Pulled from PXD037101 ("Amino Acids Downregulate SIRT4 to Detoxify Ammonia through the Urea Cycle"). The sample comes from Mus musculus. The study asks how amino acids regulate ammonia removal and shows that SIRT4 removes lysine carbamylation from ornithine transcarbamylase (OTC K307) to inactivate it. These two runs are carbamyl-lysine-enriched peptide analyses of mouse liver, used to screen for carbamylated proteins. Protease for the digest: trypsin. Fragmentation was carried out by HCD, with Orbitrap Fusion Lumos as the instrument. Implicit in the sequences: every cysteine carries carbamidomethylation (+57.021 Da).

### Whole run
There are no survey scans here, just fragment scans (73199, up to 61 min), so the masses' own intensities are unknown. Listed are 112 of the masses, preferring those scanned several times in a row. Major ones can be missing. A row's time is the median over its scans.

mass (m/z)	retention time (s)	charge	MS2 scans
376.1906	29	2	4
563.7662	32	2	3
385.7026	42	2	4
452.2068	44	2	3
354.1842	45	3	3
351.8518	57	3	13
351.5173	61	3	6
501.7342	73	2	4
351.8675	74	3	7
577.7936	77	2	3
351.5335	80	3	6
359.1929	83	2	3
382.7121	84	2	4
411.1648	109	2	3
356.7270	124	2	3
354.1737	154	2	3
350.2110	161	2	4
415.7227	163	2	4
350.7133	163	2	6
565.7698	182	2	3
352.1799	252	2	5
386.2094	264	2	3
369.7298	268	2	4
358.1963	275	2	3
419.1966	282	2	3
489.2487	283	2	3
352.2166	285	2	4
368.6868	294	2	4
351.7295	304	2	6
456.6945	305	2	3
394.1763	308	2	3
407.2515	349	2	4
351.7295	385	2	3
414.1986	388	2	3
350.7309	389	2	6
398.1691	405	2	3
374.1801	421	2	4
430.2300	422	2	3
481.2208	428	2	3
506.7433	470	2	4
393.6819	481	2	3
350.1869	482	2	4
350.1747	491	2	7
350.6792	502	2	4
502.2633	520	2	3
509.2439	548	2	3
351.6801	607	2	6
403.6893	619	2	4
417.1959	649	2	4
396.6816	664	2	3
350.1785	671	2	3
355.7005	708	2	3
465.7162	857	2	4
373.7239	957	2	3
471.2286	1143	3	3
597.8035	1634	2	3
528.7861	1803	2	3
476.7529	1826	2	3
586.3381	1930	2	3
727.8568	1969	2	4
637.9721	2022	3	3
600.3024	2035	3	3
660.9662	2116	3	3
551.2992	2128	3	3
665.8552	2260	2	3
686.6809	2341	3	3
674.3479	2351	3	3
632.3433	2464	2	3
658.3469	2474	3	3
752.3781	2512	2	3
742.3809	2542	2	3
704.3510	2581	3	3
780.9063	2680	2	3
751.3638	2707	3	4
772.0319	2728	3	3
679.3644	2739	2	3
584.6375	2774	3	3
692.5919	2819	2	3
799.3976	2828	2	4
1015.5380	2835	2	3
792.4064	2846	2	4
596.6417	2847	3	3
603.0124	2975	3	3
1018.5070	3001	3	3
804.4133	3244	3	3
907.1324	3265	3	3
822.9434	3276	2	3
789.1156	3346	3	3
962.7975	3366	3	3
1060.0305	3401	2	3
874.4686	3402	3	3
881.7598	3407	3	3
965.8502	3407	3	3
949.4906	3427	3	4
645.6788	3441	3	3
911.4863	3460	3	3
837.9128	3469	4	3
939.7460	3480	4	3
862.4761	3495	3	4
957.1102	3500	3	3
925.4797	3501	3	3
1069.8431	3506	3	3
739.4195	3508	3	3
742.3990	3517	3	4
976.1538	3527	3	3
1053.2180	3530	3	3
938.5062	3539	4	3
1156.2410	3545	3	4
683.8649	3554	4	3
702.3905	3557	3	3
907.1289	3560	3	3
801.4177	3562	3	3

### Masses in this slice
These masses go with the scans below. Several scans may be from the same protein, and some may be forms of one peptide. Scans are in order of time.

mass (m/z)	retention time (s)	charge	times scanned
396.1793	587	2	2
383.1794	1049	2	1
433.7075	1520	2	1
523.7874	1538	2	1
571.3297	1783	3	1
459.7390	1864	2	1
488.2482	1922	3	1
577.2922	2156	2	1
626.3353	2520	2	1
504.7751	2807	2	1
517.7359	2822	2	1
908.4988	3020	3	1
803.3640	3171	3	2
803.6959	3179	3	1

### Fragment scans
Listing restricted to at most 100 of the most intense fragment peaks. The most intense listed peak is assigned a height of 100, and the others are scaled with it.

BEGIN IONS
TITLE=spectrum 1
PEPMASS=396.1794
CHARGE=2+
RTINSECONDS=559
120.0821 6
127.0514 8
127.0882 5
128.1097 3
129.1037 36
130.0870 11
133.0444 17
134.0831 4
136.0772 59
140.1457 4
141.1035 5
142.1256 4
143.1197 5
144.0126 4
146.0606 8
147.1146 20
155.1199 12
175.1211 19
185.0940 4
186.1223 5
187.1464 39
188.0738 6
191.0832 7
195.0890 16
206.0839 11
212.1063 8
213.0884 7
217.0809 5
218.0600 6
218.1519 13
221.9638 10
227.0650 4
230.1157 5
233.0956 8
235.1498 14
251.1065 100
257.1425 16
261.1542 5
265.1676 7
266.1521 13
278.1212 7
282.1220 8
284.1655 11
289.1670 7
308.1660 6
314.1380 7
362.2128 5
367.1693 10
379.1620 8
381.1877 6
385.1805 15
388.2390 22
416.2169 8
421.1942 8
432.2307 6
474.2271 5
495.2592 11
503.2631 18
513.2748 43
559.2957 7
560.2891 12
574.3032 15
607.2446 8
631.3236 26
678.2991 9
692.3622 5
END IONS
Proposed sequence: CGADVNR
Estimated confidence: fairly high, 90%
Close rivals: n/a
From: NF-kappa-B inhibitor alpha (Nfkbia, Q9Z1E3)
Labelled peaks:
| m/z | ion |
|---|---|
| 133.0444 | a(1) |
| 175.1211 | y(1) |
| 218.0600 | b(2) |
| 289.1670 | y(2) |
| 388.2390 | y(3) |
| 503.2631 | y(4) |
| 574.3032 | y(5) |
| 631.3236 | y(6) |

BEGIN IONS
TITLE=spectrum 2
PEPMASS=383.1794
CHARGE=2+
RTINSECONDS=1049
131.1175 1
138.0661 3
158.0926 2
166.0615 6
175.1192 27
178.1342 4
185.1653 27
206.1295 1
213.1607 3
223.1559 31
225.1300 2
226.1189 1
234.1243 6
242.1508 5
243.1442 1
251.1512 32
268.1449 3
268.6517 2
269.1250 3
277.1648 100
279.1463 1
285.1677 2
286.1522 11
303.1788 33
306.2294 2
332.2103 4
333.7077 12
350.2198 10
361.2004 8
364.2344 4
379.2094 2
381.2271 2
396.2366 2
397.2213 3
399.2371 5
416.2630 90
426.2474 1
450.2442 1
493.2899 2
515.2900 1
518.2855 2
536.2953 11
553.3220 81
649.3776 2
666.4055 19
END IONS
Proposed sequence: GEEFAGR
Estimated confidence: fairly high, 90%
Close rivals: n/a
From: Cytochrome P450 2C29 (Cyp2c29, Q64458) (or a close relative)
Labelled peaks:
| m/z | ion |
|---|---|
| 158.0926 | y(1)-17 |
| 175.1192 | y(1) |
| 285.1677 | y(3)-18 |
| 286.1522 | y(3)-17 |
| 303.1788 | y(3) |
| 450.2442 | y(4) |

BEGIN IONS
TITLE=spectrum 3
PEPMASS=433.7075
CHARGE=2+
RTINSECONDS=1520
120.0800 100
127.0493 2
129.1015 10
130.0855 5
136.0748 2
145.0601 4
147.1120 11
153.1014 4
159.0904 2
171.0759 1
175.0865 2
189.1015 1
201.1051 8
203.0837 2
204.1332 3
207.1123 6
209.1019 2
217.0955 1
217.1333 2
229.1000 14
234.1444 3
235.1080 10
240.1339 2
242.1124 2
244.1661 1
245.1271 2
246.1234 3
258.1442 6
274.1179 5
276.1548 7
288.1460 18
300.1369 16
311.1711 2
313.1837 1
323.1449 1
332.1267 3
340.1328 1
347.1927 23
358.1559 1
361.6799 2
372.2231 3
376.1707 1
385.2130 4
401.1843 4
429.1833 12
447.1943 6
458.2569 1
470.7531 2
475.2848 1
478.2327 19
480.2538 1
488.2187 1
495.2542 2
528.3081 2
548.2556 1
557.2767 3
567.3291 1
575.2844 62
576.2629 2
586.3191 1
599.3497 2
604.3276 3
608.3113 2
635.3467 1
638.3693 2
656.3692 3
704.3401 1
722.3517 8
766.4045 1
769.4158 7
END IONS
Proposed sequence: GSFPMAEK
Estimated confidence: high, 99%
Close rivals: n/a
From: Cytochrome P450 2C29 (Cyp2c29, Q64458)
Labelled peaks:
| m/z | ion |
|---|---|
| 120.0800 | imm F |
| 127.0493 | b(2)-18 |
| 129.1015 | y(1)-18 |
| 130.0855 | y(1)-17 |
| 145.0601 | b(2) |
| 147.1120 | y(1) |
| 201.1051 | internal PM-28 |
| 203.0837 | internal MA |
| 207.1123 | internal SF-28 |
| 217.0955 | internal SF-18 |
| 217.1333 | internal FP-28 |
| 229.1000 | internal PM |
| 235.1080 | internal SF |
| 245.1271 | internal FP |
| 258.1442 | y(2)-18 |
| 274.1179 | b(3)-18 |
| 276.1548 | y(2) |
| 288.1460 | y(5)^2 |
| 300.1369 | internal PMA |
| 332.1267 | internal MAE |
| 347.1927 | y(3) |
| 361.6799 | y(6)^2 |
| 376.1707 | internal FPM |
| 478.2327 | y(4) |
| 557.2767 | y(5)-18 |
| 575.2844 | y(5) |
| 704.3401 | y(6)-18 |
| 722.3517 | y(6) |

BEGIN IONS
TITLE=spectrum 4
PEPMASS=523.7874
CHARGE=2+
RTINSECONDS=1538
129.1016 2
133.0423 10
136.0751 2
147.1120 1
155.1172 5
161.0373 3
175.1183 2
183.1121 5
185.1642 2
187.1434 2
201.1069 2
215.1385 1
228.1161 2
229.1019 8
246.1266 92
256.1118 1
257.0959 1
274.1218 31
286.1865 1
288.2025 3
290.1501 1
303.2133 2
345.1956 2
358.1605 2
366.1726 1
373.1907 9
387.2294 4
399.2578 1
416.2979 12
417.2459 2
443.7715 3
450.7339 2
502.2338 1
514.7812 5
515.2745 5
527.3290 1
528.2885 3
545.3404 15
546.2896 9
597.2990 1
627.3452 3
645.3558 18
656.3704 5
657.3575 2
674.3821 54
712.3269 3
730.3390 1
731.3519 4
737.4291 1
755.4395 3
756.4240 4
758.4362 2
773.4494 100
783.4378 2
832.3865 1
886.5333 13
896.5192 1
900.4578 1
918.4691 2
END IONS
Proposed sequence: CLVEELRK
Estimated confidence: high, 99%
Close rivals: n/a
From: Cytochrome P450 2C29 (Cyp2c29, Q64458) (or a close relative)
Labelled peaks:
| m/z | ion |
|---|---|
| 129.1016 | y(1)-18 |
| 133.0423 | a(1) |
| 147.1120 | y(1) |
| 246.1266 | a(2) |
| 256.1118 | b(2)-18 |
| 274.1218 | b(2) |
| 286.1865 | y(2)-17 |
| 303.2133 | y(2) |
| 345.1956 | a(3) |
| 358.1605 | internal VEE |
| 373.1907 | b(3) |
| 387.2294 | y(6)^2 |
| 416.2979 | y(3) |
| 443.7715 | y(7)^2 |
| 450.7339 | b(7)^2 |
| 502.2338 | b(4) |
| 514.7812 | p-18^2 |
| 515.2745 | p-17^2 |
| 527.3290 | y(4)-18 |
| 545.3404 | y(4) |
| 656.3704 | y(5)-18 |
| 657.3575 | y(5)-17 |
| 674.3821 | y(5) |
| 755.4395 | y(6)-18 |
| 756.4240 | y(6)-17 |
| 773.4494 | y(6) |
| 886.5333 | y(7) |
| 900.4578 | b(7) |

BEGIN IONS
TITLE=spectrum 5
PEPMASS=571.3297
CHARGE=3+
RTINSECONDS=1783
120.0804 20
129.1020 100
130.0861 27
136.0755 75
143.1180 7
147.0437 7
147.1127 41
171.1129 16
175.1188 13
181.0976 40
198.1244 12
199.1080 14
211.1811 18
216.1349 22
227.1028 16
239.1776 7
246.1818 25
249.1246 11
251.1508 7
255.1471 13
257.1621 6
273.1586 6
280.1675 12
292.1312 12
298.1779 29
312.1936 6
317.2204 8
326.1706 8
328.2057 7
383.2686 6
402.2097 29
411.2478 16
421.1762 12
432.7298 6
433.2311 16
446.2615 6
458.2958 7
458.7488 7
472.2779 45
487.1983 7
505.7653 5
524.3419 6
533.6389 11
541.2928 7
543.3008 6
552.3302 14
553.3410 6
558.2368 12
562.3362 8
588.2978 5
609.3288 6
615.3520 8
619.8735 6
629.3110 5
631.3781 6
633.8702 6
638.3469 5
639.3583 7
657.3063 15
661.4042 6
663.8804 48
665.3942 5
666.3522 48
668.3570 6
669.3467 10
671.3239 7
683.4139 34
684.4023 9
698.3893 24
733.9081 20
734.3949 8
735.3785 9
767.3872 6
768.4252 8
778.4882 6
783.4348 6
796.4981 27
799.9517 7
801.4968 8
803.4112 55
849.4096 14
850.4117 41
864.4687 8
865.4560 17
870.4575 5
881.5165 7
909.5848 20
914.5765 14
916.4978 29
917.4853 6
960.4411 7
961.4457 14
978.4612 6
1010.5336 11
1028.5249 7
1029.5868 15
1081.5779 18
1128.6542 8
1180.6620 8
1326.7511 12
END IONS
Proposed sequence: LGSKPTVILHGYEAVK
Estimated confidence: high, 99%
Close rivals: n/a
From: Cytochrome P450 2C29 (Cyp2c29, Q64458)
Labelled peaks:
| m/z | ion |
|---|---|
| 129.1020 | y(1)-18 |
| 130.0861 | y(1)-17 |
| 136.0755 | imm Y |
| 143.1180 | a(2) |
| 147.1127 | y(1) |
| 171.1129 | b(2) |
| 181.0976 | internal PT-18 |
| 198.1244 | internal SK-18 |
| 199.1080 | internal PT |
| 216.1349 | internal SK |
| 246.1818 | y(2) |
| 251.1508 | internal LH |
| 255.1471 | internal GSK-18 |
| 273.1586 | internal GSK |
| 280.1675 | internal PTV-18 |
| 298.1779 | internal PTV |
| 317.2204 | y(3) |
| 402.2097 | y(7)^2 |
| 421.1762 | internal GYEA |
| 446.2615 | y(4) |
| 458.7488 | y(8)^2 |
| 487.1983 | internal HGYE |
| 533.6389 | y(15)^3 |
| 552.3302 | b(11)^2 |
| 609.3288 | y(5) |
| 615.3520 | y(11)^2 |
| 633.8702 | b(12)^2 |
| 661.4042 | internal PTVILH |
| 663.8804 | y(12)^2 |
| 665.3942 | b(7)-18 |
| 666.3522 | y(6) |
| 683.4139 | b(7) |
| 698.3893 | b(13)^2 |
| 733.9081 | b(14)^2 |
| 778.4882 | b(8)-18 |
| 783.4348 | b(15)^2 |
| 796.4981 | b(8) |
| 799.9517 | y(15)^2 |
| 803.4112 | y(7) |
| 909.5848 | b(9) |
| 916.4978 | y(8) |
| 1029.5868 | y(9) |
| 1128.6542 | y(10) |
| 1326.7511 | y(12) |

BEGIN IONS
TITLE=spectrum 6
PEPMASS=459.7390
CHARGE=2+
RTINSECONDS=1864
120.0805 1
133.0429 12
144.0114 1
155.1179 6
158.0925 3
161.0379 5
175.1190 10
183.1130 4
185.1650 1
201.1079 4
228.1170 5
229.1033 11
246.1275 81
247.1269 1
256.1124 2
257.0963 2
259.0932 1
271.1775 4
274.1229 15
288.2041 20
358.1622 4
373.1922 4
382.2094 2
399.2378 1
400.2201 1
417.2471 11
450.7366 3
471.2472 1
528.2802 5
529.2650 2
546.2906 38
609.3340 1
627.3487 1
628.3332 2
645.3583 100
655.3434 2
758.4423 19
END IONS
Against scan 4, this peptide measures about 128.10 Da lighter. Shared peaks include scan 4's b(2) and b(3). Moved by the same mass: scan 4's y(2) to 175.1190 (y(1) here), y(3) to 288.2041 (y(2) here), y(4) to 417.2471 (y(3) here), y(5) to 546.2906 (y(4) here), y(6) to 645.3583 (y(5) here).
Proposed sequence: CLVEELR
Estimated confidence: high, 99%
Close rivals: n/a
From: Cytochrome P450 2C29 (Cyp2c29, Q64458) (or a close relative)
Labelled peaks:
| m/z | ion |
|---|---|
| 133.0429 | a(1) |
| 158.0925 | y(1)-17 |
| 175.1190 | y(1) |
| 246.1275 | a(2) |
| 256.1124 | b(2)-18 |
| 259.0932 | internal EE |
| 271.1775 | y(2)-17 |
| 274.1229 | b(2) |
| 288.2041 | y(2) |
| 358.1622 | internal VEE |
| 373.1922 | b(3) |
| 399.2378 | y(3)-18 |
| 400.2201 | y(3)-17 |
| 417.2471 | y(3) |
| 450.7366 | p-18^2 |
| 471.2472 | internal LVEE |
| 528.2802 | y(4)-18 |
| 529.2650 | y(4)-17 |
| 546.2906 | y(4) |
| 627.3487 | y(5)-18 |
| 628.3332 | y(5)-17 |
| 645.3583 | y(5) |
| 758.4423 | y(6) |

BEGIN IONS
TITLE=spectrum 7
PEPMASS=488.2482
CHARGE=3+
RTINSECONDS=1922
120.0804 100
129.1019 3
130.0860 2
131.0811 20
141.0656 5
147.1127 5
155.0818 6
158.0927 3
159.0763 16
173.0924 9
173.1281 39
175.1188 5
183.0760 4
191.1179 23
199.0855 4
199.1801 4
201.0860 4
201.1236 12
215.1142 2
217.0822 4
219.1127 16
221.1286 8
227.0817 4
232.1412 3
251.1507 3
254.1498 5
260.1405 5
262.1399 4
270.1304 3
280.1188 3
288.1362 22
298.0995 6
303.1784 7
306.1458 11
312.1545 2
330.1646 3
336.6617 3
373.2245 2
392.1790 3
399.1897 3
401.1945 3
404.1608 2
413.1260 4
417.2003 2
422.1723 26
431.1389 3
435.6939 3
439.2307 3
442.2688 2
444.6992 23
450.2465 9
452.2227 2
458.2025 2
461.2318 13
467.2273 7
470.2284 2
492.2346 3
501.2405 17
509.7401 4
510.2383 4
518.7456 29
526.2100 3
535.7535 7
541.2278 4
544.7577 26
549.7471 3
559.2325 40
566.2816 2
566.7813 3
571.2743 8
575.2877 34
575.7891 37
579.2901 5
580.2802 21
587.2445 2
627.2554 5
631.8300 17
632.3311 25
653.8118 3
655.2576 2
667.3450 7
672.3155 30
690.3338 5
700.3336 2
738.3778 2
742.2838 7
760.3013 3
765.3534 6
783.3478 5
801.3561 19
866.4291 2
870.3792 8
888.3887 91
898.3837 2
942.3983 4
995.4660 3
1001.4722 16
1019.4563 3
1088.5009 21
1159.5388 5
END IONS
Against scan 2, the neutral mass is about 697.38 Da heavier. The peaks in common include that scan's y(1), y(3) and y(4).
Proposed sequence: EALIDRGEEFAGR
Estimated confidence: high, 99%
Close rivals: n/a
From: Cytochrome P450 2C29 (Cyp2c29, Q64458)
Labelled peaks:
| m/z | ion |
|---|---|
| 120.0804 | imm F |
| 158.0927 | y(1)-17 |
| 173.0924 | a(2) |
| 175.1188 | y(1) |
| 183.0760 | b(2)-18 |
| 201.0860 | b(2) |
| 215.1142 | y(2)-17 |
| 232.1412 | y(2) |
| 303.1784 | y(3) |
| 450.2465 | y(4) |
| 452.2227 | y(8)-18^2 |
| 458.2025 | internal DRGE |
| 461.2318 | y(8)^2 |
| 509.7401 | y(9)-18^2 |
| 510.2383 | y(9)-18^2 iso1 |
| 518.7456 | y(9)^2 |
| 566.2816 | y(10)-18^2 |
| 566.7813 | y(10)-18^2 iso1 |
| 575.2877 | y(10)^2 |
| 575.7891 | y(10)^2 iso1 |
| 579.2901 | y(5) |
| 631.8300 | y(11)^2 |
| 632.3311 | y(11)^2 iso1 |
| 667.3450 | y(12)^2 |
| 738.3778 | b(7)-17 |
| 765.3534 | y(7) |
| 1019.4563 | y(9)-17 |

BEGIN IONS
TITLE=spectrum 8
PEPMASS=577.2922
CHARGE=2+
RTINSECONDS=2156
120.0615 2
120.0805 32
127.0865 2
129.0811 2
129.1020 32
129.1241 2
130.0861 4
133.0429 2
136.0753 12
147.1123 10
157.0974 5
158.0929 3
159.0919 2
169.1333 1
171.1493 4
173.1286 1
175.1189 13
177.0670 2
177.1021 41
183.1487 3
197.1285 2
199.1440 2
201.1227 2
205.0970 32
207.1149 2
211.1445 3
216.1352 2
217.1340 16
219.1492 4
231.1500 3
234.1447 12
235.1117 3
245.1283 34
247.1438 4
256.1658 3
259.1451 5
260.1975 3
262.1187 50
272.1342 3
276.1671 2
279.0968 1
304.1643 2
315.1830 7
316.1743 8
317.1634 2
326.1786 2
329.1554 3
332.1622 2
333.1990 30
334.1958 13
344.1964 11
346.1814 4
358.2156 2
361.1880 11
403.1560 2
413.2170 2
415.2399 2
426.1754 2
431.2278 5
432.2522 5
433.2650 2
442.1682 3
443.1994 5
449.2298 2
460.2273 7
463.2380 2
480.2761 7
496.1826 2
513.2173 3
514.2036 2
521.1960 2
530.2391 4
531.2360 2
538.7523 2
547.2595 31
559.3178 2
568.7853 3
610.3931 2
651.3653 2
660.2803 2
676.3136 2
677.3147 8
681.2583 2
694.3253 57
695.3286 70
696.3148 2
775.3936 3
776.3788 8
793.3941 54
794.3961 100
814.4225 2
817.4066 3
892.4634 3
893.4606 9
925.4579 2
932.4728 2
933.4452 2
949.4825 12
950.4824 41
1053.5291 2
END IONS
Proposed sequence: GFGVVFSNGNR
Estimated confidence: high, 99%
Close rivals: n/a
From: Cytochrome P450 2C29 (Cyp2c29, Q64458)
Labelled peaks:
| m/z | ion |
|---|---|
| 120.0805 | imm F |
| 129.1020 | internal GV-28 |
| 157.0974 | internal GV |
| 158.0929 | y(1)-17 |
| 171.1493 | internal VV-28 |
| 175.1189 | y(1) |
| 177.1021 | a(2) |
| 199.1440 | internal VV |
| 205.0970 | b(2) |
| 219.1492 | internal VF-28 |
| 247.1438 | internal VF |
| 256.1658 | internal GVV |
| 262.1187 | b(3) |
| 272.1342 | y(2)-17 |
| 304.1643 | internal FGV |
| 329.1554 | y(3)-17 |
| 346.1814 | y(3) |
| 361.1880 | b(4) |
| 443.1994 | y(4)-17 |
| 460.2273 | y(4) |
| 547.2595 | y(5) |
| 676.3136 | y(6)-18 |
| 694.3253 | y(6) |
| 775.3936 | y(7)-18 |
| 793.3941 | y(7) |
| 892.4634 | y(8) |
| 949.4825 | y(9) |

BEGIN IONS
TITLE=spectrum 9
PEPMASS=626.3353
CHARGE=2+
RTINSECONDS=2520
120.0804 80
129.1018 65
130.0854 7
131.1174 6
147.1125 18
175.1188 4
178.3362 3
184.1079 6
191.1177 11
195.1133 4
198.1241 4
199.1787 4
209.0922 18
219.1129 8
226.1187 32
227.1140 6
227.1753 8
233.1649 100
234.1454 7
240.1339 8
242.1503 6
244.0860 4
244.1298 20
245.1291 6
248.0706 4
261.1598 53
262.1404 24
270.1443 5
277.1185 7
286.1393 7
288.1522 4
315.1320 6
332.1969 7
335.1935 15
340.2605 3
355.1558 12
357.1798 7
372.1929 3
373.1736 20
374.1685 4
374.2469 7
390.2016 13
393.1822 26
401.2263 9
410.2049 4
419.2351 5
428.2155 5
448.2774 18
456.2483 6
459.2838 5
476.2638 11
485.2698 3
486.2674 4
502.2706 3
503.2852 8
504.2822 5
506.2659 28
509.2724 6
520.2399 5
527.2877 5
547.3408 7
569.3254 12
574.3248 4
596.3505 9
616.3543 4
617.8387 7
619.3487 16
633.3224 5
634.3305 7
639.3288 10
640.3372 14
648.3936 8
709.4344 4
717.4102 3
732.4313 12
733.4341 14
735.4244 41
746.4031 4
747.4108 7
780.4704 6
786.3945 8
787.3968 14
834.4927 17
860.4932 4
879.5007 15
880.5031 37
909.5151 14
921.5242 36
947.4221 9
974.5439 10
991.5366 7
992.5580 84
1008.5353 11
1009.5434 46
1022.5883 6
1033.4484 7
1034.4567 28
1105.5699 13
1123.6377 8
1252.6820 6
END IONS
Proposed sequence: DKEFLILMDK
Estimated confidence: high, 99%
Close rivals: n/a
From: Cytochrome P450 2C29 (Cyp2c29, Q64458)
Labelled peaks:
| m/z | ion |
|---|---|
| 120.0804 | imm F |
| 129.1018 | y(1)-18 |
| 130.0854 | y(1)-17 |
| 147.1125 | y(1) |
| 226.1187 | b(2)-18 |
| 244.1298 | b(2) |
| 262.1404 | y(2) |
| 340.2605 | internal LIL |
| 355.1558 | b(3)-18 |
| 372.1929 | internal EFL-18 |
| 373.1736 | b(3) |
| 374.2469 | internal FLI |
| 390.2016 | internal EFL |
| 393.1822 | y(3) |
| 503.2852 | internal EFLI |
| 506.2659 | y(4) |
| 520.2399 | b(4) |
| 619.3487 | y(5) |
| 633.3224 | b(5) |
| 732.4313 | y(6) |
| 746.4031 | b(6) |
| 879.5007 | y(7) |
| 1008.5353 | y(8) |
| 1105.5699 | b(9) |
Likely also present: FLASVSTVLTSK (2+), giving y(2) 234.1454, b(2) 261.1598, b(3) 332.1969, y(3) 335.1935, y(4) 448.2774, y(6) 648.3936, y(7) 735.4244, y(8) 834.4927, y(9) 921.5242, y(10) 992.5580

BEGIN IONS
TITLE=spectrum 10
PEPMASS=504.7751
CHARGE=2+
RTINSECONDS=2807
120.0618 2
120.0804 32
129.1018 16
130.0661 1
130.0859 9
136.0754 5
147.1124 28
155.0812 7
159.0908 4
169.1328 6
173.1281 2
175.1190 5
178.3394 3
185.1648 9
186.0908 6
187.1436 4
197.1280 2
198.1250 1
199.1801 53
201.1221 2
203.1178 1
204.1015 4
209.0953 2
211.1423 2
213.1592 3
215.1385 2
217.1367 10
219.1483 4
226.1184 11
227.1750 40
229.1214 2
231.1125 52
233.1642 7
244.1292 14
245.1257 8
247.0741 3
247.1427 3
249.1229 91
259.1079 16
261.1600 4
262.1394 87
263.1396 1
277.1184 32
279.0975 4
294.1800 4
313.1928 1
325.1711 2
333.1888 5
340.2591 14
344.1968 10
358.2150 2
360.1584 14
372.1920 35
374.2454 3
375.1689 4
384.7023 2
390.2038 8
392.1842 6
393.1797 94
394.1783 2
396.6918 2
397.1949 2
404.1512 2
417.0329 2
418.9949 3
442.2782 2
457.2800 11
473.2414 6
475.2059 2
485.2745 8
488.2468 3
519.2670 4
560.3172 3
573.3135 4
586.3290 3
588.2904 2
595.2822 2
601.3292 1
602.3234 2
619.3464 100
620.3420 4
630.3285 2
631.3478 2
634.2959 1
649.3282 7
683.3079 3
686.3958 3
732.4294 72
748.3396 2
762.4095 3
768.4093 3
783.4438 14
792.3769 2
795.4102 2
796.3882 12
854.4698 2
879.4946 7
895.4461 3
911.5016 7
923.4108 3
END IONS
Relative to scan 9, this peptide measures about 243.12 Da lighter. Recurring here: that scan's y(1), y(2), y(3), y(5), y(6) and y(7). Moved by the same mass: scan 9's b(4) to 277.1184 (b(2) here), b(5) to 390.2038 (b(3) here).
Proposed sequence: EFLILMDK
Estimated confidence: high, 99%
Close rivals: n/a
From: Cytochrome P450 2C29 (Cyp2c29, Q64458)
Labelled peaks:
| m/z | ion |
|---|---|
| 120.0804 | imm F |
| 129.1018 | y(1)-18 |
| 130.0859 | y(1)-17 |
| 147.1124 | y(1) |
| 199.1801 | internal LI-28 |
| 227.1750 | internal LI |
| 233.1642 | internal FL-28 |
| 244.1292 | y(2)-18 |
| 247.0741 | internal MD |
| 249.1229 | a(2) |
| 259.1079 | b(2)-18 |
| 261.1600 | internal FL |
| 262.1394 | y(2) |
| 277.1184 | b(2) |
| 340.2591 | internal LIL |
| 358.2150 | internal ILM |
| 360.1584 | internal LMD |
| 372.1920 | b(3)-18 |
| 374.2454 | internal FLI |
| 375.1689 | y(3)-18 |
| 390.2038 | b(3) |
| 393.1797 | y(3) |
| 473.2414 | internal ILMD |
| 485.2745 | b(4)-18 |
| 488.2468 | y(4)-18 |
| 602.3234 | y(5)-17 |
| 619.3464 | y(5) |
| 732.4294 | y(6) |
| 879.4946 | y(7) |

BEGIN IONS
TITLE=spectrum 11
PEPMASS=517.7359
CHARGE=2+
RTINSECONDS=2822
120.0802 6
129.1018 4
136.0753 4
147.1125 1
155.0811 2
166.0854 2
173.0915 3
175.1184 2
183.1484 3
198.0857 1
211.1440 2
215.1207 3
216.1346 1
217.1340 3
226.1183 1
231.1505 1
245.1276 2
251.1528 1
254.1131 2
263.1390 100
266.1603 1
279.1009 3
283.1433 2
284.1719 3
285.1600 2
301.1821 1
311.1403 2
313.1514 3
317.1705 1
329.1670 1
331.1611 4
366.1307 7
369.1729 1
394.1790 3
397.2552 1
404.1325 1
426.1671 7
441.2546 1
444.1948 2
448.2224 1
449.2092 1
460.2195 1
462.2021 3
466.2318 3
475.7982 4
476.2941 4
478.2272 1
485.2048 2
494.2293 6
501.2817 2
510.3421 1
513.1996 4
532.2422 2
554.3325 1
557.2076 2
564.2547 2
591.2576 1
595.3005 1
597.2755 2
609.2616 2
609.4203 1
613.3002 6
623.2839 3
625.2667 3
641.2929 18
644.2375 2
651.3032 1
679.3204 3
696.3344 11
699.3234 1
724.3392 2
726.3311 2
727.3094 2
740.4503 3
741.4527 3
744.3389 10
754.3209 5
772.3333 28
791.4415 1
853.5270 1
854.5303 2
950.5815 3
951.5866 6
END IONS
Proposed sequence: KSDYFMPF
Estimated confidence: high, 99%
Close rivals: n/a
From: Cytochrome P450 2C29 (Cyp2c29, Q64458) (or a close relative)
Labelled peaks:
| m/z | ion |
|---|---|
| 120.0802 | imm F |
| 136.0753 | imm Y |
| 166.0854 | y(1) |
| 216.1346 | b(2) |
| 245.1276 | y(2)-18 |
| 263.1390 | y(2) |
| 283.1433 | internal YF-28 |
| 311.1403 | internal YF |
| 313.1514 | b(3)-18 |
| 331.1611 | b(3) |
| 366.1307 | internal SDY |
| 394.1790 | y(3) |
| 426.1671 | internal DYF |
| 466.2318 | a(4) |
| 494.2293 | b(4) |
| 513.1996 | internal SDYF |
| 557.2076 | internal DYFM |
| 613.3002 | a(5) |
| 623.2839 | b(5)-18 |
| 641.2929 | b(5) |
| 744.3389 | a(6) |
| 754.3209 | b(6)-18 |
| 772.3333 | b(6) |

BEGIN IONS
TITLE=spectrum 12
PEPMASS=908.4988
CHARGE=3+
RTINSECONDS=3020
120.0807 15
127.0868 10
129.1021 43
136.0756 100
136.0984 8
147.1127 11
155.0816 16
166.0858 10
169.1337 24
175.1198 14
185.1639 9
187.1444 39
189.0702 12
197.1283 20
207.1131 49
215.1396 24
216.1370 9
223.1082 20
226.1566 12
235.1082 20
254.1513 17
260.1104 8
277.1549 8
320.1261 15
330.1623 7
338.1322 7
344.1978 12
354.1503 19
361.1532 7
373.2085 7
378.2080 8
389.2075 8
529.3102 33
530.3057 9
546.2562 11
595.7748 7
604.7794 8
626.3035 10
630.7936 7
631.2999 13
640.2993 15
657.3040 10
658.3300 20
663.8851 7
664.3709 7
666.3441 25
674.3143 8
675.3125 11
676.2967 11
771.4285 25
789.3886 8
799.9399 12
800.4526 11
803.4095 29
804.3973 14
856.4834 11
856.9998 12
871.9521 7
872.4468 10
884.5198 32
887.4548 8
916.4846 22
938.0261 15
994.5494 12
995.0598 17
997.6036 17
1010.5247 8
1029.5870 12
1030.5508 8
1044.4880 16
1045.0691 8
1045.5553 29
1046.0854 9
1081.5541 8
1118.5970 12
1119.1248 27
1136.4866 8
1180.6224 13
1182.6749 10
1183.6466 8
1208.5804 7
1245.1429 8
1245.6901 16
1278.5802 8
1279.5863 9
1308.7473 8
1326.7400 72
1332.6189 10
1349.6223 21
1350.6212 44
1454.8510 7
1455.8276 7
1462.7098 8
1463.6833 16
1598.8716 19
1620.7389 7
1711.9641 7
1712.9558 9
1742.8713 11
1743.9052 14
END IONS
Compared with scan 5, this peptide measures about 1011.51 Da heavier. Shared peaks include scan 5's y(1), y(6), y(7), y(8), y(9), y(12), y(12)^2 and y(15)^2.
Proposed sequence: AYGPVFTLYLGSKPTVILHGYEAVK
Estimated confidence: high, 99%
Close rivals: n/a
From: Cytochrome P450 2C29 (Cyp2c29, Q64458)
Labelled peaks:
| m/z | ion |
|---|---|
| 120.0807 | imm F |
| 129.1021 | y(1)-18 |
| 136.0756 | imm Y |
| 147.1127 | y(1) |
| 207.1131 | a(2) |
| 235.1082 | b(2) |
| 254.1513 | internal GPV |
| 344.1978 | internal PVF |
| 663.8851 | y(12)^2 |
| 666.3441 | y(6) |
| 771.4285 | y(14)^2 |
| 799.9399 | y(15)^2 |
| 803.4095 | y(7) |
| 856.4834 | y(16)^2 |
| 916.4846 | y(8) |
| 938.0261 | y(17)^2 |
| 994.5494 | y(18)^2 |
| 995.0598 | y(18)^2 iso1 |
| 1029.5870 | y(9) |
| 1045.0691 | y(19)^2 |
| 1308.7473 | y(12)-18 |
| 1326.7400 | y(12) |
| 1454.8510 | y(13) |
| 1598.8716 | y(15) |
| 1711.9641 | y(16) |
| 1712.9558 | y(16) iso1 |

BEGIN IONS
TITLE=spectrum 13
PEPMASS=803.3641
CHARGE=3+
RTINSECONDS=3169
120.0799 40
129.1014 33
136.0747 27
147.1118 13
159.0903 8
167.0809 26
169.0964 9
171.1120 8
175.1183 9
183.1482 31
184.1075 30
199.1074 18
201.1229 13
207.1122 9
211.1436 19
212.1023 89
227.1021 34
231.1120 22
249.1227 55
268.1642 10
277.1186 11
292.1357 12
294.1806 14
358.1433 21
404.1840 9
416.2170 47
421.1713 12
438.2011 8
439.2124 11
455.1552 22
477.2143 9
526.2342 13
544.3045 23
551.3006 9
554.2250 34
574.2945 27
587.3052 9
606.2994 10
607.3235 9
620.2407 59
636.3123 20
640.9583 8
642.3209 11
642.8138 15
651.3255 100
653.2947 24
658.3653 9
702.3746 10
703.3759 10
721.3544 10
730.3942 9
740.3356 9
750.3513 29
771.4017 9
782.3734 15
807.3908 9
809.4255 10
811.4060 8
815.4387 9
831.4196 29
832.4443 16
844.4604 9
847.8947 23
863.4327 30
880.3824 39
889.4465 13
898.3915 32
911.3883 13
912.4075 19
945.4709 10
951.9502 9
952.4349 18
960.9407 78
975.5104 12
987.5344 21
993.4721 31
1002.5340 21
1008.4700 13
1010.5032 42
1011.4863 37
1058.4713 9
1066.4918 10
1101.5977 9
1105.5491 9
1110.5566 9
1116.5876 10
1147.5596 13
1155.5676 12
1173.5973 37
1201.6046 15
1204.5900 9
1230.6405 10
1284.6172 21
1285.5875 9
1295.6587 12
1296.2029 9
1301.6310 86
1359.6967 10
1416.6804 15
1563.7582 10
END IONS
Proposed sequence: EFPNPEMFDPGHFLNGNGNFK
Estimated confidence: high, 99%
Close rivals: n/a
From: Cytochrome P450 2C29 (Cyp2c29, Q64458)
Labelled peaks:
| m/z | ion |
|---|---|
| 120.0799 | imm F |
| 129.1014 | y(1)-18 |
| 147.1118 | y(1) |
| 249.1227 | a(2) |
| 277.1186 | b(2) |
| 294.1806 | y(2) |
| 358.1433 | internal PEM |
| 438.2011 | internal PNPE |
| 439.2124 | internal PGHF |
| 574.2945 | y(10)^2 |
| 620.2407 | internal PEMFD |
| 636.3123 | y(6) |
| 642.8138 | y(12)-17^2 |
| 651.3255 | y(12)^2 |
| 750.3513 | y(7) |
| 782.3734 | y(14)^2 |
| 847.8947 | y(15)^2 |
| 863.4327 | y(8) |
| 912.4075 | y(16)^2 |
| 951.9502 | y(17)-18^2 |
| 952.4349 | y(17)-17^2 |
| 960.9407 | y(17)^2 |
| 993.4721 | y(9)-17 |
| 1010.5032 | y(9) |
| 1066.4918 | y(19)^2 |
| 1147.5596 | y(10) |
| 1204.5900 | y(11) |
| 1284.6172 | y(12)-17 |
| 1301.6310 | y(12) |
| 1416.6804 | y(13) |
| 1563.7582 | y(14) |

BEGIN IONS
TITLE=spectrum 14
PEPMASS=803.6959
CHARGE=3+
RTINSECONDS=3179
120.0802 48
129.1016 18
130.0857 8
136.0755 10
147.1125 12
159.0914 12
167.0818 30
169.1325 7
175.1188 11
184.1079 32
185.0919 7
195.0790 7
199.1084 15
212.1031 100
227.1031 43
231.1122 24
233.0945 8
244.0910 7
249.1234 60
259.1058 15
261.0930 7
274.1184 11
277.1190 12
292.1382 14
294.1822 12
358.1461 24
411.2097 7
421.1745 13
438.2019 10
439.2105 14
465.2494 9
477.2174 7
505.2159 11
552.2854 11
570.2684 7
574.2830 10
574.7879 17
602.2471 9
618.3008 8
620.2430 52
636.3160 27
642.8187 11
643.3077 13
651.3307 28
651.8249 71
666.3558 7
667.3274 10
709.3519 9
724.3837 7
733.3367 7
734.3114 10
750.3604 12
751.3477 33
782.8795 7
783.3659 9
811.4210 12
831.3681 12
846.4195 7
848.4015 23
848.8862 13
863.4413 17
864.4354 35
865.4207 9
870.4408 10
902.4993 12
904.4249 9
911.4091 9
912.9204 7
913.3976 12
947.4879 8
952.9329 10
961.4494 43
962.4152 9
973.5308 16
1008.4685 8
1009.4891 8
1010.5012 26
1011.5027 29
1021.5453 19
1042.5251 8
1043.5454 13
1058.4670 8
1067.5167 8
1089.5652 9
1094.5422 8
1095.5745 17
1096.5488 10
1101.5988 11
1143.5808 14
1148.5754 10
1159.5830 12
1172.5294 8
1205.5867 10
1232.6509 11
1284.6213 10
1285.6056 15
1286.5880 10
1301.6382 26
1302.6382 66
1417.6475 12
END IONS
Against scan 13, the neutral mass is about 1.00 Da heavier. Recurring here: that scan's b(2), y(1), y(2) and y(6). Shifted by that mass, divided by the ion's charge: scan 13's y(7) to 751.3477, y(8) to 864.4354, y(9) to 1011.5027, y(10) to 1148.5754, y(10)^2 to 574.7879.
Proposed sequence: EFPNPEMFDPGHFLN(deam)GNGNFK
Estimated confidence: fairly high, 95%
Close rivals: n/a
From: Cytochrome P450 2C29 (Cyp2c29, Q64458)
Labelled peaks:
| m/z | ion |
|---|---|
| 120.0802 | imm F |
| 130.0857 | y(1)-17 |
| 147.1125 | y(1) |
| 249.1234 | a(2) |
| 259.1058 | b(2)-18 |
| 277.1190 | b(2) |
| 294.1822 | y(2) |
| 358.1461 | internal PEM |
| 438.2019 | internal PNPE |
| 465.2494 | y(4) |
| 505.2159 | internal PEMF |
| 574.7879 | y(10)^2 |
| 620.2430 | internal PEMFD |
| 636.3160 | y(6) |
| 643.3077 | y(12)-17^2 |
| 651.8249 | y(12)^2 |
| 667.3274 | internal PGHFLN(deam) |
| 709.3519 | y(13)^2 |
| 734.3114 | y(7)-17 |
| 751.3477 | y(7) |
| 782.8795 | y(14)^2 |
| 848.4015 | y(15)^2 |
| 864.4354 | y(8) |
| 912.9204 | y(16)^2 |
| 952.9329 | y(17)-17^2 |
| 961.4494 | y(17)^2 |
| 1011.5027 | y(9) |
| 1058.4670 | b(19)^2 |
| 1148.5754 | y(10) |
| 1205.5867 | y(11) |
| 1285.6056 | y(12)-17 |
| 1302.6382 | y(12) |
| 1417.6475 | y(13) |

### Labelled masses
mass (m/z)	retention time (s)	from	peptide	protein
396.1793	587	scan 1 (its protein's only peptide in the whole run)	CGADVNR	Nfkbia (rests on one peptide)
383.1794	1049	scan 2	GEEFAGR	Cyp2c29 (or a close relative)
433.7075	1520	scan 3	GSFPMAEK	Cyp2c29
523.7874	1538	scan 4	CLVEELRK	Cyp2c29 (or a close relative)
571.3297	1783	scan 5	LGSKPTVILHGYEAVK	Cyp2c29
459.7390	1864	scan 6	CLVEELR	Cyp2c29 (or a close relative)
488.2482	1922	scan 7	EALIDRGEEFAGR	Cyp2c29
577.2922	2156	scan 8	GFGVVFSNGNR	Cyp2c29
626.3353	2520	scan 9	DKEFLILMDK	Cyp2c29
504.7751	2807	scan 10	EFLILMDK	Cyp2c29
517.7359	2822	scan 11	KSDYFMPF	Cyp2c29 (or a close relative)
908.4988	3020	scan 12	AYGPVFTLYLGSKPTVILHGYEAVK	Cyp2c29
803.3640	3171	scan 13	EFPNPEMFDPGHFLNGNGNFK	Cyp2c29
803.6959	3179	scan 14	EFPNPEMFDPGHFLN(deam)GNGNFK	Cyp2c29

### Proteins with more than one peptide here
- Scans 2, 3, 4, 5, 6, 7, 8, 9, 10, 11, 12, 13 and 14: 12 peptides of Cytochrome P450 2C29 (Cyp2c29, Q64458). These scans cover residues 60-105, 109-119, 151-158, 191-200 and 400-428 of its 490 residues. 4 of the peptides could also come from a close relative.